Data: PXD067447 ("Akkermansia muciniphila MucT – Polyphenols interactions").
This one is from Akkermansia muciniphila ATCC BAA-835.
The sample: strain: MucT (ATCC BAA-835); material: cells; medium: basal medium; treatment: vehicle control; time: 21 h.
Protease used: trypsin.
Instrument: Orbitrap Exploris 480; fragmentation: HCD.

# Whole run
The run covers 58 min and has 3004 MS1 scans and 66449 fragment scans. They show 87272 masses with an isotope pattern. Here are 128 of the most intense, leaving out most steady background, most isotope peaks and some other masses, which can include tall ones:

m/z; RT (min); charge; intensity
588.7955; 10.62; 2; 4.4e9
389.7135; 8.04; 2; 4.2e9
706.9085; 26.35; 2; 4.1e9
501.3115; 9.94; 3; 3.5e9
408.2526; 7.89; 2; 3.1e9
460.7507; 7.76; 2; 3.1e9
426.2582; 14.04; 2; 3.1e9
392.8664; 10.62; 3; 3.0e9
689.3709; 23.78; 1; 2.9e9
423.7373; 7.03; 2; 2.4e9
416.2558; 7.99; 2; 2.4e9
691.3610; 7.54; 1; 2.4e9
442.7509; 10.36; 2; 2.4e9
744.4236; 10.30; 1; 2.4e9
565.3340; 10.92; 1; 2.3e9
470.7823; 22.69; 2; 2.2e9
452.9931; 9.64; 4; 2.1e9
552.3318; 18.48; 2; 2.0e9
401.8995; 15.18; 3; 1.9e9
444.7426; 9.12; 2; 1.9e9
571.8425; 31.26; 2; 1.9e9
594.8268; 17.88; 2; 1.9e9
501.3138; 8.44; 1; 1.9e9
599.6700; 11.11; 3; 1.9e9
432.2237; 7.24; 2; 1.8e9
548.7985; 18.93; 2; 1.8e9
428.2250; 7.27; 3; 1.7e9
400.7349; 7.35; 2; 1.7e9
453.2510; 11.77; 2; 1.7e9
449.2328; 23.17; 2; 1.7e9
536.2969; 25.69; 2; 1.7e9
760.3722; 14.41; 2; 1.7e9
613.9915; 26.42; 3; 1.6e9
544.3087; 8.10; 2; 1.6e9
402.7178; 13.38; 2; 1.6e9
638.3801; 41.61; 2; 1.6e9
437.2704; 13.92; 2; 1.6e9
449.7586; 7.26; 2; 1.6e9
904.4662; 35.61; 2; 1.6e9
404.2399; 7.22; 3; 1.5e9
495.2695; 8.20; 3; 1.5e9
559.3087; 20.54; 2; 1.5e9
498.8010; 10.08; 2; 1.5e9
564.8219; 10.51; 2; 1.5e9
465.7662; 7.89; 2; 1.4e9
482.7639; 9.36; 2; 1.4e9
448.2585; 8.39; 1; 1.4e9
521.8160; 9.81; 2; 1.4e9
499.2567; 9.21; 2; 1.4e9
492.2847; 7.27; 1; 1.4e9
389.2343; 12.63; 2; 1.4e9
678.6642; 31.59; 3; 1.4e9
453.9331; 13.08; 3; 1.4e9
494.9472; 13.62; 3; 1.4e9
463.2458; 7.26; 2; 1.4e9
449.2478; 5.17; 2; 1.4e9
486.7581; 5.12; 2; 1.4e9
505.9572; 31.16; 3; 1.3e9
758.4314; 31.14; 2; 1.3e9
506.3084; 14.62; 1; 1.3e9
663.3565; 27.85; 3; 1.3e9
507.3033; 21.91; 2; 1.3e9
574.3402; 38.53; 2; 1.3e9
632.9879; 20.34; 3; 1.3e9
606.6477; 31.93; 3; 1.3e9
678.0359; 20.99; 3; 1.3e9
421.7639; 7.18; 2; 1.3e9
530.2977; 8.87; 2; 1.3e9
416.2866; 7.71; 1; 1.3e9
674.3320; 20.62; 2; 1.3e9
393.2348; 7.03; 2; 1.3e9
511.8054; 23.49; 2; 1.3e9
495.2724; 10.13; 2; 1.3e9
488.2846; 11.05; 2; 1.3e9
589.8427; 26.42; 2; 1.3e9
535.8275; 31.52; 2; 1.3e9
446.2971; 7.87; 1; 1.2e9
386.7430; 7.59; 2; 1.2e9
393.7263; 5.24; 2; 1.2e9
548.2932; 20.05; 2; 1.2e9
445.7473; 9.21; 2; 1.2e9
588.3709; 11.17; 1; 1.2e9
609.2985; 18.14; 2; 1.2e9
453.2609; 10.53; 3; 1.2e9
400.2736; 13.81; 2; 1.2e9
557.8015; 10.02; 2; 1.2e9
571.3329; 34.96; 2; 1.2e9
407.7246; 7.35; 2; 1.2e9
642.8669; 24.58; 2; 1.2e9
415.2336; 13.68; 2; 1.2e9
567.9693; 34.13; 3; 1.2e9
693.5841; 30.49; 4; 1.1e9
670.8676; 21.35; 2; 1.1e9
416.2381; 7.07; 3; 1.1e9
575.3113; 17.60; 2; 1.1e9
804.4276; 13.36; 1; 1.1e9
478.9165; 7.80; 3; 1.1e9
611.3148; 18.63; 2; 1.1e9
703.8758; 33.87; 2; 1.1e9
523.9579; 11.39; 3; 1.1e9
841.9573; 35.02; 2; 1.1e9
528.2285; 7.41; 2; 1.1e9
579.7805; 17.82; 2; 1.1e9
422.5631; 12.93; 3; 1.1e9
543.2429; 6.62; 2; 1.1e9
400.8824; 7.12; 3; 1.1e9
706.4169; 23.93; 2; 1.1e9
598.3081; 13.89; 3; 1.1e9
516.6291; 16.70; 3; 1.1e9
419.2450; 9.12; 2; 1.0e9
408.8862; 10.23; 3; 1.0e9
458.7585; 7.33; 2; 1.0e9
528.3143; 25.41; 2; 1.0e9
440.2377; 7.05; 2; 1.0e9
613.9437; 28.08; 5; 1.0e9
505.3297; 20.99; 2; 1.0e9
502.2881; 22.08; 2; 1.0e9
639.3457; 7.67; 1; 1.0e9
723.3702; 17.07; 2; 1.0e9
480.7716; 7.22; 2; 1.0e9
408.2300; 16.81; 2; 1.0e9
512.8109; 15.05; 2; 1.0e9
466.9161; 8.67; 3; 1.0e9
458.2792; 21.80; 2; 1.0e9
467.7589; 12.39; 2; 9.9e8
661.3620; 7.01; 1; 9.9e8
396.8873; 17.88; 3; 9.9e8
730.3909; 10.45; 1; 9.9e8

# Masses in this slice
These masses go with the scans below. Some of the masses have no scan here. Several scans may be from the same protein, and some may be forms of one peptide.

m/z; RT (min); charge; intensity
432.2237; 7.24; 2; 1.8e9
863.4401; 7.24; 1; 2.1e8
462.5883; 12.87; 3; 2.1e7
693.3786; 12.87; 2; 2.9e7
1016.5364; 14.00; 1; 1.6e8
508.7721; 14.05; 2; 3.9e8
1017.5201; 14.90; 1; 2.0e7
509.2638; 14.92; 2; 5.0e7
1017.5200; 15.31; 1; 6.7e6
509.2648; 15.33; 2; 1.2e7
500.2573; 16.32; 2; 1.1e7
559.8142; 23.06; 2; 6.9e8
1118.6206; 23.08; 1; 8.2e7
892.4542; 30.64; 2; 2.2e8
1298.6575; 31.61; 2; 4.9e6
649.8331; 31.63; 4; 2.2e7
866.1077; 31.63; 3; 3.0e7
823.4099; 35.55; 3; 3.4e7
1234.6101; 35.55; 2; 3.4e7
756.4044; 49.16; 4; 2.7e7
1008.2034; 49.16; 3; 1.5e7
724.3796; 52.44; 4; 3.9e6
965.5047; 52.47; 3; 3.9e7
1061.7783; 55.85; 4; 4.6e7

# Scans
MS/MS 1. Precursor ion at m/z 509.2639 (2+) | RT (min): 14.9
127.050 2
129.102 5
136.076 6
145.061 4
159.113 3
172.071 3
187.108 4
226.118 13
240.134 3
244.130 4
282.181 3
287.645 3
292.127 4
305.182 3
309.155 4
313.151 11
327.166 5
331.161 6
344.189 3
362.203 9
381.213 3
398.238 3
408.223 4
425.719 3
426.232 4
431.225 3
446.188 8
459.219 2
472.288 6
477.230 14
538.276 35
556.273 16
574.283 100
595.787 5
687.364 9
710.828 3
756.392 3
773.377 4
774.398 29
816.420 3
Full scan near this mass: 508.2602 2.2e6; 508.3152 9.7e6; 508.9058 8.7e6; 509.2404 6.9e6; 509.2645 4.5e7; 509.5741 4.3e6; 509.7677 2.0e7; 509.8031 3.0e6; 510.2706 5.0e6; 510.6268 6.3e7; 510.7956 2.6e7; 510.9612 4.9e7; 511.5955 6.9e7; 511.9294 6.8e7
Peptide call: GSVSLPN(+0.98)GTGK, confident
From: Large ribosomal subunit protein uL1 (rplA, B2UQY5)
Annotated peaks:
- b2-H2O, 127.050
- y1-H2O, 129.102
- b2, 145.061
- y2-NH3, 187.108
- b3-H2O, 226.118
- b3, 244.130
- y6++, 287.645
- y3, 305.182
- b4-H2O, 313.151
- b4, 331.161
- y7++, 344.189
- y4, 362.203
- b5-H2O, 426.232
- y5-H2O, 459.219
- y5, 477.230
- y6-H2O, 556.273
- y6, 574.283
- y7, 687.364
- y8-H2O, 756.392
- y8, 774.398

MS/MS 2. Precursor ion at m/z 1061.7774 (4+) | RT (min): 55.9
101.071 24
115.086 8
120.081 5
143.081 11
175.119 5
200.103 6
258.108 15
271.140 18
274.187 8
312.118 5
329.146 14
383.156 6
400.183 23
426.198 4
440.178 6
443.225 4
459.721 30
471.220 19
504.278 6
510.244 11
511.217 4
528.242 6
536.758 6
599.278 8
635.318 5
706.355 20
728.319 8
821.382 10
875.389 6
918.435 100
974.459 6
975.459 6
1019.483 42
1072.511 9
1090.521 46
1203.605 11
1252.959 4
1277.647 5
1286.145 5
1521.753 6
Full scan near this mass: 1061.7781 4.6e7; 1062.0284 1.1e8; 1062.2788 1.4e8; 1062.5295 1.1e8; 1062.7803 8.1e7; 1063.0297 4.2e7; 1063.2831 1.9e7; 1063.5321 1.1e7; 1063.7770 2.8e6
Peptide call: AAQEAGAEFVGFEDLIKKVQGGFVDFDTAIATPDAMTEVR, fairly confident
From: Large ribosomal subunit protein uL1 (rplA, B2UQY5)
Annotated peaks:
- imm Q, 101.071
- a2, 115.086
- imm F, 120.081
- b2, 143.081
- y1, 175.119
- int(AQ), 200.103
- int(QE), 258.108
- b3, 271.140
- y2, 274.187
- int(AQE), 329.146
- b4-NH3, 383.156
- b4, 400.183
- a5, 443.225
- y8++, 459.721
- b5, 471.220
- y4, 504.278
- y9++, 510.244
- b6-NH3, 511.217
- b6, 528.242
- y10-H2O++, 536.758
- b7, 599.278
- y5, 635.318
- y6, 706.355
- b8, 728.319
- y7, 821.382
- b9, 875.389
- y8, 918.435
- b10, 974.459
- b10 isotope, 975.459
- y9, 1019.483
- y10-H2O, 1072.511
- y10, 1090.521
- y11, 1203.605

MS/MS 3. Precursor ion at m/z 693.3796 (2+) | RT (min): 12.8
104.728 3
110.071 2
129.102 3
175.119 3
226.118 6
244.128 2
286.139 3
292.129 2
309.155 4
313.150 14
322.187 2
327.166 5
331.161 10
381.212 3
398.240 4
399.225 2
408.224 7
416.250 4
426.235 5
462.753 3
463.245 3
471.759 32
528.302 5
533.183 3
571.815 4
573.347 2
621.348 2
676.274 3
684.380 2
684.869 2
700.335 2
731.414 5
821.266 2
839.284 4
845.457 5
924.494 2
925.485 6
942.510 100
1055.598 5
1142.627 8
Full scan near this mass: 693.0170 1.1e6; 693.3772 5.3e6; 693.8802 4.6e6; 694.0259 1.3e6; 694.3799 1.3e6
Against scan 1, this peptide measures about 368.23 Da heavier. The peaks in common include that scan's b3 and b4. Shifted by that mass, divided by the ion's charge: that scan's y5 to 845.457 (y8 here), y6 to 942.510 (y9 here), y6++ to 471.759 (y9++ here), y7 to 1055.598 (y10 here), y7++ to 528.302 (y10++ here).
Peptide call: GSVSLPNGTGKNVR, confident
From: Large ribosomal subunit protein uL1 (rplA, B2UQY5)
Annotated peaks:
- y1, 175.119
- b3-H2O, 226.118
- b3, 244.128
- b4-H2O, 313.150
- b4, 331.161
- b5-H2O, 426.235
- y9-H2O++, 462.753
- y9-NH3++, 463.245
- y9++, 471.759
- y10++, 528.302
- y11++, 571.815
- y5, 573.347
- y12++, 621.348
- parent-NH3++, 684.869
- y7, 731.414
- y8, 845.457
- y9-H2O, 924.494
- y9-NH3, 925.485
- y9, 942.510
- y10, 1055.598
- y11, 1142.627

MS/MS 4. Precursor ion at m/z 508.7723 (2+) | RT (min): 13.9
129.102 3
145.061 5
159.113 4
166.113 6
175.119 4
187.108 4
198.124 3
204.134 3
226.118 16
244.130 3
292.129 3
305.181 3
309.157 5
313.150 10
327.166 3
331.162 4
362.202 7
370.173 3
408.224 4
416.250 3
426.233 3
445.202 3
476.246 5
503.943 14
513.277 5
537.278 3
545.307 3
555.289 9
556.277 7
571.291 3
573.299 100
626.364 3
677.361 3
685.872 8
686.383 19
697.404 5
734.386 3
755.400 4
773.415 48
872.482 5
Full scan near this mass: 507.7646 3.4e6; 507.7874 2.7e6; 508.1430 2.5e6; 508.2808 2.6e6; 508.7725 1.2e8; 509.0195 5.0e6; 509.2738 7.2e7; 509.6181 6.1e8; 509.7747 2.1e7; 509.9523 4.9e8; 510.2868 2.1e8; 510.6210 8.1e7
Against scan 1, the neutral mass is about 0.98 Da lighter. Recurring here: that scan's b2, b3, b4, y3 and y4. Shifted by that mass: scan 1's y5 to 476.246, y6 to 573.299, y7 to 686.383, y8 to 773.415.
Peptide call: GSVSLPNGTGK, confident
From: Large ribosomal subunit protein uL1 (rplA, B2UQY5)
Annotated peaks:
- y1-H2O, 129.102
- b2, 145.061
- y2-NH3, 187.108
- y2, 204.134
- b3-H2O, 226.118
- b3, 244.130
- y3, 305.181
- b4-H2O, 313.150
- b4, 331.162
- y4, 362.202
- int(PNGT), 370.173
- b5-H2O, 426.233
- y5, 476.246
- y6-H2O, 555.289
- y6-NH3, 556.277
- y6, 573.299
- y7, 686.383
- y8-H2O, 755.400
- y8, 773.415
- y9, 872.482

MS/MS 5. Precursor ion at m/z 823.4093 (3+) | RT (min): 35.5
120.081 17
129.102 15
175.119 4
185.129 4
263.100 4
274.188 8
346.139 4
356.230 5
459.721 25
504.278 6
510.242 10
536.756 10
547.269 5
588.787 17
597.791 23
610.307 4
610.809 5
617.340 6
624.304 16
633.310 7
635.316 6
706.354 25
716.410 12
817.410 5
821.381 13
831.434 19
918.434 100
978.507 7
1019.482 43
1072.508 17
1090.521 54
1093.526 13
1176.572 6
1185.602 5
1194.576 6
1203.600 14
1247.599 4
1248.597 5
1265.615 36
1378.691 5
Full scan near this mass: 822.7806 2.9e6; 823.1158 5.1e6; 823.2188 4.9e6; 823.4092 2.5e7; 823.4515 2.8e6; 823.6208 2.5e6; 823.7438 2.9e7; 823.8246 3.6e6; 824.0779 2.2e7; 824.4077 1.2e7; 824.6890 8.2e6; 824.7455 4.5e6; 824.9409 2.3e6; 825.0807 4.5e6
Against scan 2, the neutral mass is about 1775.87 Da lighter. The peaks in common include that scan's y6, y7, y8, y8++, y9, y9++, y10 and y11.
Peptide call: KVQGGFVDFDTAIATPDAMTEVR, confident
From: Large ribosomal subunit protein uL1 (rplA, B2UQY5)
Annotated peaks:
- imm F, 120.081
- y1, 175.119
- int(AI), 185.129
- int(DF), 263.100
- y2, 274.188
- b3, 356.230
- y8++, 459.721
- y4, 504.278
- y9++, 510.242
- y10-H2O++, 536.756
- b10++, 547.269
- b11-H2O++, 588.787
- b11++, 597.791
- b6, 617.340
- b12-H2O++, 624.304
- b12++, 633.310
- y5, 635.316
- y6, 706.354
- b7, 716.410
- parent-H2O+++, 817.410
- y7, 821.381
- b8, 831.434
- y8, 918.434
- b9, 978.507
- y9, 1019.482
- y10-H2O, 1072.508
- y10, 1090.521
- b10, 1093.526
- b11-H2O, 1176.572
- y11-H2O, 1185.602
- b11, 1194.576
- y11, 1203.600
- b12-H2O, 1247.599
- b12-NH3, 1248.597
- b12, 1265.615
- b13, 1378.691

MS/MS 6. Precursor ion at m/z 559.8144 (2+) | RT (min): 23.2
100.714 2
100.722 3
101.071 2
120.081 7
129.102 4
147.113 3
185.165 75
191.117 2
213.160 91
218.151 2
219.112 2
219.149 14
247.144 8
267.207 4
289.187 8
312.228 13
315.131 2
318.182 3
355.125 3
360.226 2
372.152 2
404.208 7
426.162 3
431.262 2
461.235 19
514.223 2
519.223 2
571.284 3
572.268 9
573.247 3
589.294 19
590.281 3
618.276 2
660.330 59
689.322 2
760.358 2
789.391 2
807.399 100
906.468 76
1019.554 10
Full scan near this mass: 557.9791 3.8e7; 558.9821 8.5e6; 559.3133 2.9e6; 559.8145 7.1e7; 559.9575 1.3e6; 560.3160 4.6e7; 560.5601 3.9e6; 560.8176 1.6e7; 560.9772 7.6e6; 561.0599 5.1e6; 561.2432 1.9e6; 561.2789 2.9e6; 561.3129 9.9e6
Peptide call: VLVFAQGDAAK, confident
From: Large ribosomal subunit protein uL1 (rplA, B2UQY5)
Annotated peaks:
- imm Q, 101.071
- imm F, 120.081
- y1-H2O, 129.102
- y1, 147.113
- a2, 185.165
- int(FA-CO), 191.117
- b2, 213.160
- y2, 218.151
- int(FA), 219.112
- int(VF-CO), 219.149
- int(VF), 247.144
- y3, 289.187
- b3, 312.228
- int(GDAA), 315.131
- int(VFA), 318.182
- int(LVF), 360.226
- int(AQGD), 372.152
- int(LVFA), 431.262
- y5, 461.235
- y6-H2O, 571.284
- y6-NH3, 572.268
- y6, 589.294
- y7, 660.330
- y8-H2O, 789.391
- y8, 807.399
- y9, 906.468
- y10, 1019.554

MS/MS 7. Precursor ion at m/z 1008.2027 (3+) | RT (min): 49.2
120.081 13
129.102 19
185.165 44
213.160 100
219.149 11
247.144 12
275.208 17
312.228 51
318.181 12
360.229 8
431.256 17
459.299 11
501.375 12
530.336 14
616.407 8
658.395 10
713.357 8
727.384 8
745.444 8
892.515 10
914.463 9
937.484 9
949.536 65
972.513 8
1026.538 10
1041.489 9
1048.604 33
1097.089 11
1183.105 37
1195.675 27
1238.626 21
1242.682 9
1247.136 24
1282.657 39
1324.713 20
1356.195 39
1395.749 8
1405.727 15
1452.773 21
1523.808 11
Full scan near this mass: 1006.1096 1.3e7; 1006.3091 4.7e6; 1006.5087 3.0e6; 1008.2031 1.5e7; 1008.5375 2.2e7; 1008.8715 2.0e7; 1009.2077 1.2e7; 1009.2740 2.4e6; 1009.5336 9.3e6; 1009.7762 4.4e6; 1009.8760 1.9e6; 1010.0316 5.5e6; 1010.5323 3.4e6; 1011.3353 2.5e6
Peptide call: VLVFAQGDAAKAAQEAGAEFVGFEDLIKK, confident
From: Large ribosomal subunit protein uL1 (rplA, B2UQY5)
Annotated peaks:
- imm F, 120.081
- y1-H2O, 129.102
- a2, 185.165
- b2, 213.160
- int(VF-CO), 219.149
- int(VF), 247.144
- y2, 275.208
- b3, 312.228
- int(VFA), 318.181
- int(LVF), 360.229
- b4, 459.299
- y4, 501.375
- b5, 530.336
- y5, 616.407
- b6, 658.395
- y6, 745.444
- y7, 892.515
- b19++, 914.463
- y27+++, 937.484
- y8, 949.536
- b10, 972.513
- y9, 1048.604
- y21++, 1097.089
- y23++, 1183.105
- y10, 1195.675
- y24-NH3++, 1238.626
- b13, 1242.682
- y24++, 1247.136
- y25++, 1282.657
- y11, 1324.713
- y26++, 1356.195
- y12, 1395.749
- y27++, 1405.727
- y13, 1452.773
- y14, 1523.808

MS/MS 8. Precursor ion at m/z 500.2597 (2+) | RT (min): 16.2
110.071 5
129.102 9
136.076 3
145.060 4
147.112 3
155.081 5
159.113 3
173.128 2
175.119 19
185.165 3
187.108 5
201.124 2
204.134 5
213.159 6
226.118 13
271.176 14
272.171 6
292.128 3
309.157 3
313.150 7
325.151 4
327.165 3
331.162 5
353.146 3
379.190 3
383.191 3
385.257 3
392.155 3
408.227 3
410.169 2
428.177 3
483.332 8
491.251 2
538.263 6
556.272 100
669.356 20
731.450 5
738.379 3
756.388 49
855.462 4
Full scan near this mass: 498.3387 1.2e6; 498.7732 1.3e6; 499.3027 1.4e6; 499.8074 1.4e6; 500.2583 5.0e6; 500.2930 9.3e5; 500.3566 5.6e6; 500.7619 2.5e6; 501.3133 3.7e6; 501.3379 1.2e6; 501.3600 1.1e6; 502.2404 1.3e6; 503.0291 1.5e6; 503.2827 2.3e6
Against scan 4, the neutral mass is about 17.03 Da lighter. Shared peaks include scan 4's b2, b4 and y2. Moved by the same mass: scan 4's y6 to 556.272, y7 to 669.356, y8 to 756.388, y9 to 855.462.
Peptide call: GSVSLPN(-17.03)GTGK, tentative
From: Large ribosomal subunit protein uL1 (rplA, B2UQY5), if the peptide is right
Annotated peaks:
- y1-H2O, 129.102
- b2, 145.060
- y1, 147.112
- int(SL-CO), 173.128
- y2-NH3, 187.108
- int(SL), 201.124
- y2, 204.134
- b3-H2O, 226.118
- b4-H2O, 313.150
- b4, 331.162
- int(PN(-17.03)GT), 353.146
- int(PN(-17.03)GTG), 410.169
- parent-H2O++, 491.251
- y6-H2O, 538.263
- y6, 556.272
- y7, 669.356
- y8-H2O, 738.379
- y8, 756.388
- y9, 855.462

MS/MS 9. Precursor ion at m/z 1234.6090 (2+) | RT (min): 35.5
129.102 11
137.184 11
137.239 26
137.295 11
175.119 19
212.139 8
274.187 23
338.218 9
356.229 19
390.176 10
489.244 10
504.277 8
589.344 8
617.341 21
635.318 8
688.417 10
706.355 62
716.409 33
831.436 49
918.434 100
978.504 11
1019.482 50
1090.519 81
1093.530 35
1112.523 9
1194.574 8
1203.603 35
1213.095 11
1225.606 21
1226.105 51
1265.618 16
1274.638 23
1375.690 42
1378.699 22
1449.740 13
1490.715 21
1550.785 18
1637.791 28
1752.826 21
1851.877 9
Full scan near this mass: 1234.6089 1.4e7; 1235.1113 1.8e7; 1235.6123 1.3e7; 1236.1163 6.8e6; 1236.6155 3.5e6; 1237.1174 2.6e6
The same neutral mass as scan 5, in a different charge state and at about the same time. Shared peaks include scan 5's y2, y4, y5, y6, y8, y9, y10 and y11.
Peptide call: KVQGGFVDFDTAIATPDAMTEVR, confident
From: Large ribosomal subunit protein uL1 (rplA, B2UQY5)
Annotated peaks:
- y1, 175.119
- y2, 274.187
- b3-H2O, 338.218
- b3, 356.229
- int(QGGF), 390.176
- y4, 504.277
- a6, 589.344
- b6, 617.341
- y5, 635.318
- a7, 688.417
- y6, 706.355
- b7, 716.409
- b8, 831.436
- y8, 918.434
- b9, 978.504
- y9, 1019.482
- y10, 1090.519
- b10, 1093.530
- y21-NH3++, 1112.523
- b11, 1194.574
- y11, 1203.603
- parent-H2O++, 1225.606
- parent-NH3++, 1226.105
- b12, 1265.618
- y12, 1274.638
- y13, 1375.690
- b13, 1378.699
- b14, 1449.740
- y14, 1490.715
- b15, 1550.785
- y15, 1637.791
- y17, 1851.877

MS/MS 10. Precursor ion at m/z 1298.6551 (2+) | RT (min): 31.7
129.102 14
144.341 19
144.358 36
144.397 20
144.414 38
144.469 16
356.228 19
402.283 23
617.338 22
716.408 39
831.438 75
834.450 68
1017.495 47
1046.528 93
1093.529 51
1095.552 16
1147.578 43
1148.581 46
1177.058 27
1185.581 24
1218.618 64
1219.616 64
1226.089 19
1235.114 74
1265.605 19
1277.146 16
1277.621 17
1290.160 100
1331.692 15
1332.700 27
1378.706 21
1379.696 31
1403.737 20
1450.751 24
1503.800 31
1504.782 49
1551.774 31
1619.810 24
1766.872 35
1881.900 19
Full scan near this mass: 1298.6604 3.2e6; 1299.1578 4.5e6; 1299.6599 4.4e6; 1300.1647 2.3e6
Compared with scan 5, this peptide measures about 128.09 Da heavier. Recurring here: scan 5's b3, b6, b7, b8, b10, b12 and b13. Shifted by that mass: scan 5's y2 to 402.283 (y3 here), y6 to 834.450 (y7 here), y8 to 1046.528 (y9 here), y9 to 1147.578 (y10 here), y10 to 1218.618 (y11 here).
Peptide call: KVQGGFVDFDTAIATPDAMTEVRK, fairly confident
From: Large ribosomal subunit protein uL1 (rplA, B2UQY5)
Annotated peaks:
- y1-H2O, 129.102
- b3, 356.228
- y3, 402.283
- b6, 617.338
- b7, 716.408
- b8, 831.438
- y7, 834.450
- y9, 1046.528
- b10, 1093.529
- y10, 1147.578
- y10 isotope, 1148.581
- y11, 1218.618
- y11 isotope, 1219.616
- y23-NH3++, 1226.089
- b12, 1265.605
- parent-NH3++, 1290.160
- y12, 1331.692
- b13, 1378.706
- y14, 1503.800

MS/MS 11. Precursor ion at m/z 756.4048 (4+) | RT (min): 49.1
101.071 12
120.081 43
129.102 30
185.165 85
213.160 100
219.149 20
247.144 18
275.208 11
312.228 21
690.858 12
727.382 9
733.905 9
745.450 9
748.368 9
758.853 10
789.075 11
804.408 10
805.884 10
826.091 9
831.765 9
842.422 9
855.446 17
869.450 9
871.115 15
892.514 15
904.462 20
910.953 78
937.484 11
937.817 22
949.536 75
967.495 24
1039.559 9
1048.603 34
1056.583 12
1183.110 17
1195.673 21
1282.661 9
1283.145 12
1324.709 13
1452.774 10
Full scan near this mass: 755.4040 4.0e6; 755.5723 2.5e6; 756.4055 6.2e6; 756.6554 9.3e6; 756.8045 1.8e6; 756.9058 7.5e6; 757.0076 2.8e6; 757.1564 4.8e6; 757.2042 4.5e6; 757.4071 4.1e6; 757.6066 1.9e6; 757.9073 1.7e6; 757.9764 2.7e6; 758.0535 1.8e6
Same neutral mass as scan 7, at another charge and at about the same time. Shared peaks include scan 7's y8, y9, y10, y11, y13, y23++, y25++ and y27+++.
Peptide call: VLVFAQGDAAKAAQEAGAEFVGFEDLIKK, fairly confident
From: Large ribosomal subunit protein uL1 (rplA, B2UQY5)
Annotated peaks:
- imm Q, 101.071
- imm F, 120.081
- y1-H2O, 129.102
- a2, 185.165
- b2, 213.160
- int(VF-CO), 219.149
- int(VF), 247.144
- y2, 275.208
- b3, 312.228
- y6, 745.450
- y23+++, 789.075
- y24+++, 831.765
- y25+++, 855.446
- y7, 892.514
- y26+++, 904.462
- y27+++, 937.484
- y27+++ isotope, 937.817
- y8, 949.536
- y9, 1048.603
- y23++, 1183.110
- y10, 1195.673
- y25++, 1282.661
- y11, 1324.709
- y13, 1452.774

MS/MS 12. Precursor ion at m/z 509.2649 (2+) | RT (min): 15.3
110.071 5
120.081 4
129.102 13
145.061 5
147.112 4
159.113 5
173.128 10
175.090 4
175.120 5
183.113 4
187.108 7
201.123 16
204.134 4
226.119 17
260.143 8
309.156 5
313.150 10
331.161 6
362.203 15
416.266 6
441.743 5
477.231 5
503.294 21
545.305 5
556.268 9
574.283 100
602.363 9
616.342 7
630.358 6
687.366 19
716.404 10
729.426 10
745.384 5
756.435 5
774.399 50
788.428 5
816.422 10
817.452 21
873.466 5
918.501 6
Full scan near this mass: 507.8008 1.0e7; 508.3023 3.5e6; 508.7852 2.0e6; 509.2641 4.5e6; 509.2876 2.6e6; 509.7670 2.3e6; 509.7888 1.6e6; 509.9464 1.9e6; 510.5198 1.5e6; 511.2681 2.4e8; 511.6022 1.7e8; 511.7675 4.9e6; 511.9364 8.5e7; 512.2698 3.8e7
The same precursor as scan 1 and at about the same time. The peaks in common include scan 1's b2, b4, y4, y5, y6, y7 and y8.
Peptide call: GSVSLPN(+0.98)GTGK, confident
From: Large ribosomal subunit protein uL1 (rplA, B2UQY5)
Annotated peaks:
- y1-H2O, 129.102
- b2, 145.061
- y1, 147.112
- int(SL-CO), 173.128
- int(SL-H2O), 183.113
- y2-NH3, 187.108
- int(SL), 201.123
- y2, 204.134
- b3-H2O, 226.119
- b4-H2O, 313.150
- b4, 331.161
- y4, 362.203
- y5, 477.231
- y6-H2O, 556.268
- y6, 574.283
- y7, 687.366
- y8, 774.399
- y9, 873.466

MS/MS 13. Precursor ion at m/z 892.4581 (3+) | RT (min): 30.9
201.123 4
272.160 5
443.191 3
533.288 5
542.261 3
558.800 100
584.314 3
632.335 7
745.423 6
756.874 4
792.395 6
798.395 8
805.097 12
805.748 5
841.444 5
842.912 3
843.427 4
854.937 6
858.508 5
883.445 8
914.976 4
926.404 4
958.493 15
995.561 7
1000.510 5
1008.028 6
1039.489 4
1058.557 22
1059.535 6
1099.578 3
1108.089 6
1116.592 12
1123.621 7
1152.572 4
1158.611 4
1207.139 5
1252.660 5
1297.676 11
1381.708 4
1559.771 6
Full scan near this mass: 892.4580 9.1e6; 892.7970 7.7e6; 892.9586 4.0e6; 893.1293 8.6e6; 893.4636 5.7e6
Peptide call: FDPTVTVSFHLTVDPRKSDQMVR, fairly confident
From: Large ribosomal subunit protein uL1 (rplA, B2UQY5)
Annotated peaks:
- b4-H2O, 443.191
- y4, 533.288
- b5-H2O, 542.261
- y9++, 558.800
- int(PRKSD), 584.314
- y21+++, 805.097
- y14++, 841.444
- y15++, 914.976
- y16++, 958.493
- y17++, 1008.028
- y18++, 1058.557
- y9-NH3, 1099.578
- y19++, 1108.089
- y9, 1116.592
- y20++, 1158.611
- y21++, 1207.139
- b14, 1559.771
Another precursor seems to contribute: SLAMEEGAHLLGRTEIG (2+, m/z 892.45): b2 201.123, b3 272.160, y6 632.335, y7 745.423, y8 858.508, b9 926.404, y9 995.561, b10 1039.489, y11 1123.621, b11 1152.572, y12 1252.660, y13 1381.708

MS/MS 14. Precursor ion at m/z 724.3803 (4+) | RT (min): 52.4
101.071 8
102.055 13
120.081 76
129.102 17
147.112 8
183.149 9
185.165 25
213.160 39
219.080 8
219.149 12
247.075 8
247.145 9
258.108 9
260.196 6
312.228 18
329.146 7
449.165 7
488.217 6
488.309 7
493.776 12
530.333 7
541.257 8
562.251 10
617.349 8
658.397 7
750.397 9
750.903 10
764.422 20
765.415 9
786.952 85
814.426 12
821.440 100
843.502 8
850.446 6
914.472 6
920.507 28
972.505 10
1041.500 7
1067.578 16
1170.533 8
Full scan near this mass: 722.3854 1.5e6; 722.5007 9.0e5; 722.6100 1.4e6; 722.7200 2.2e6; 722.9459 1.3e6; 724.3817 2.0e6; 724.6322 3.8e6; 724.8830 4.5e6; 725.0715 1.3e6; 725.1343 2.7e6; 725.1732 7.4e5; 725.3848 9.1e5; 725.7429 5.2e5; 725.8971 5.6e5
Against scan 7, this peptide measures about 128.09 Da lighter. The peaks in common include scan 7's b2, b3, b5, b6, b10 and b19++. Moved by the same mass: scan 7's y2 to 147.112 (y1 here), y5 to 488.309 (y4 here), y6 to 617.349 (y5 here), y7 to 764.422 (y6 here), y8 to 821.440 (y7 here).
Peptide call: VLVFAQGDAAKAAQEAGAEFVGFEDLIK, confident
From: Large ribosomal subunit protein uL1 (rplA, B2UQY5)
Annotated peaks:
- imm Q, 101.071
- imm E, 102.055
- imm F, 120.081
- y1-H2O, 129.102
- y1, 147.112
- a2, 185.165
- b2, 213.160
- int(VF-CO), 219.149
- int(VF), 247.145
- int(QE), 258.108
- y2, 260.196
- b3, 312.228
- int(AQE), 329.146
- int(GFED), 449.165
- y4, 488.309
- b5, 530.333
- y5, 617.349
- b6, 658.397
- b15++, 750.397
- b15++ isotope, 750.903
- y6, 764.422
- b17++, 814.426
- y7, 821.440
- b19++, 914.472
- y8, 920.507
- b10, 972.505
- y9, 1067.578

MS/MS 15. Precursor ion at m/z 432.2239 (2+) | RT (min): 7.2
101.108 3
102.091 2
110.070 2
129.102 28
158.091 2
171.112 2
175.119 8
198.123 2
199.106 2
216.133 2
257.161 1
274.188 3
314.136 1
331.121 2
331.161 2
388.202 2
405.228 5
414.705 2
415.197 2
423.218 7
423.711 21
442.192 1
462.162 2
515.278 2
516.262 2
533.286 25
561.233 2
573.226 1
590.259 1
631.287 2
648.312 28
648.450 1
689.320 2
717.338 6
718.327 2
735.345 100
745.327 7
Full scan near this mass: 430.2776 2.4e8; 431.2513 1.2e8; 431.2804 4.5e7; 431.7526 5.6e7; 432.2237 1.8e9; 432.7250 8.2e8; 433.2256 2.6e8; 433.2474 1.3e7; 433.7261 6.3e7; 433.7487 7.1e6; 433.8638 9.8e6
Peptide call: KSDQMVR, confident
From: Large ribosomal subunit protein uL1 (rplA, B2UQY5)
Annotated peaks:
- a1, 101.108
- y1-NH3, 158.091
- y1, 175.119
- b2-H2O, 198.123
- b2-NH3, 199.106
- b2, 216.133
- y2-NH3, 257.161
- y2, 274.188
- b3-NH3, 314.136
- b3, 331.161
- y3-NH3, 388.202
- y3, 405.228
- parent-H2O++, 423.218
- parent-NH3++, 423.711
- b4-NH3, 442.192
- int(SDQM), 462.162
- y4-H2O, 515.278
- y4-NH3, 516.262
- y4, 533.286
- b5, 590.259
- y5-NH3, 631.287
- y5, 648.312
- y6-H2O, 717.338
- y6, 735.345

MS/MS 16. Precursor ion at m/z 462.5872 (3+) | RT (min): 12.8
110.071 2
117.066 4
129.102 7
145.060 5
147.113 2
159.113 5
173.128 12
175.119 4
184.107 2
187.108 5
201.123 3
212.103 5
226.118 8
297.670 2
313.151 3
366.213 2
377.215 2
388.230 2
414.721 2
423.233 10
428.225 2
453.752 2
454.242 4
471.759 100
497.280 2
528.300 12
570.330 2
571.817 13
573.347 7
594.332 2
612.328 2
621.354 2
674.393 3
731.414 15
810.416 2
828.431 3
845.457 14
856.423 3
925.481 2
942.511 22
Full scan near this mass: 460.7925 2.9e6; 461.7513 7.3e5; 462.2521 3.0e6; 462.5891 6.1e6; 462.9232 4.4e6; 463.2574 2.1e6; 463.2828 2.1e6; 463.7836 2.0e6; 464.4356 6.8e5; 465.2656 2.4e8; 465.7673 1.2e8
Same neutral mass as scan 3, at another charge and at about the same time. Shared peaks include scan 3's y5, y7, y8, y9, y9++, y10++, y11++ and y12++.
Peptide call: GSVSLPNGTGKNVR, confident
From: Large ribosomal subunit protein uL1 (rplA, B2UQY5)
Annotated peaks:
- a2, 117.066
- b2, 145.060
- int(SV-CO), 159.113
- int(SL-CO), 173.128
- y1, 175.119
- int(PN-CO), 184.107
- int(SV), 187.108
- int(SL), 201.123
- int(PN), 212.103
- b3-H2O, 226.118
- b4-H2O, 313.151
- y7++, 366.213
- y3, 388.230
- y8-NH3++, 414.721
- y8++, 423.233
- y9++, 471.759
- y10++, 528.300
- y11++, 571.817
- y5, 573.347
- y12++, 621.354
- y6, 674.393
- y7, 731.414
- y8-NH3, 828.431
- y8, 845.457
- y9-NH3, 925.481
- y9, 942.511

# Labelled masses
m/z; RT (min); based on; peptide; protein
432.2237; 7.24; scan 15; KSDQMVR; rplA
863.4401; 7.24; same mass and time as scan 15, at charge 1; KSDQMVR; rplA
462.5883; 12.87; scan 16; GSVSLPNGTGKNVR; rplA
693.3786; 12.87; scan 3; GSVSLPNGTGKNVR; rplA
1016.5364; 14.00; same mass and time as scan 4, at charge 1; GSVSLPNGTGK; rplA
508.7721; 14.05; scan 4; GSVSLPNGTGK; rplA
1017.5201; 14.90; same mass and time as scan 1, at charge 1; GSVSLPN(+0.98)GTGK; rplA
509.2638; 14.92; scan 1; GSVSLPN(+0.98)GTGK; rplA
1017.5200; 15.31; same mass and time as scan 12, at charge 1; GSVSLPN(+0.98)GTGK; rplA
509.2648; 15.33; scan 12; GSVSLPN(+0.98)GTGK; rplA
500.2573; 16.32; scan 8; GSVSLPN(-17.03)GTGK (uncertain); rplA, if the peptide is right
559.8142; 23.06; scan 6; VLVFAQGDAAK; rplA
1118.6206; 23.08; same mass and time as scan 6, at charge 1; VLVFAQGDAAK; rplA
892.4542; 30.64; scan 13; FDPTVTVSFHLTVDPRKSDQMVR; rplA
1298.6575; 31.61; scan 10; KVQGGFVDFDTAIATPDAMTEVRK; rplA
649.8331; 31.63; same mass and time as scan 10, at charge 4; KVQGGFVDFDTAIATPDAMTEVRK; rplA
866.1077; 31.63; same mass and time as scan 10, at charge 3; KVQGGFVDFDTAIATPDAMTEVRK; rplA
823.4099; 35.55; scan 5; KVQGGFVDFDTAIATPDAMTEVR; rplA
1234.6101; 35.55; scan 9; KVQGGFVDFDTAIATPDAMTEVR; rplA
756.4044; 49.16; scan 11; VLVFAQGDAAKAAQEAGAEFVGFEDLIKK; rplA
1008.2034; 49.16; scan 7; VLVFAQGDAAKAAQEAGAEFVGFEDLIKK; rplA
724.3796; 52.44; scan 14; VLVFAQGDAAKAAQEAGAEFVGFEDLIK; rplA
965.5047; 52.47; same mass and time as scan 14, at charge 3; VLVFAQGDAAKAAQEAGAEFVGFEDLIK; rplA
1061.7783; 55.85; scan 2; AAQEAGAEFVGFEDLIKKVQGGFVDFDTAIATPDAMTEVR; rplA

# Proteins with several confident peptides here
- Scans 1, 2, 3, 4, 5, 6, 7, 9, 10, 11, 12, 13, 14, 15 and 16: 10 peptides of Large ribosomal subunit protein uL1 (rplA, B2UQY5). These scans cover residues 39-127 of its 233 residues. Scan 8 may belong here too.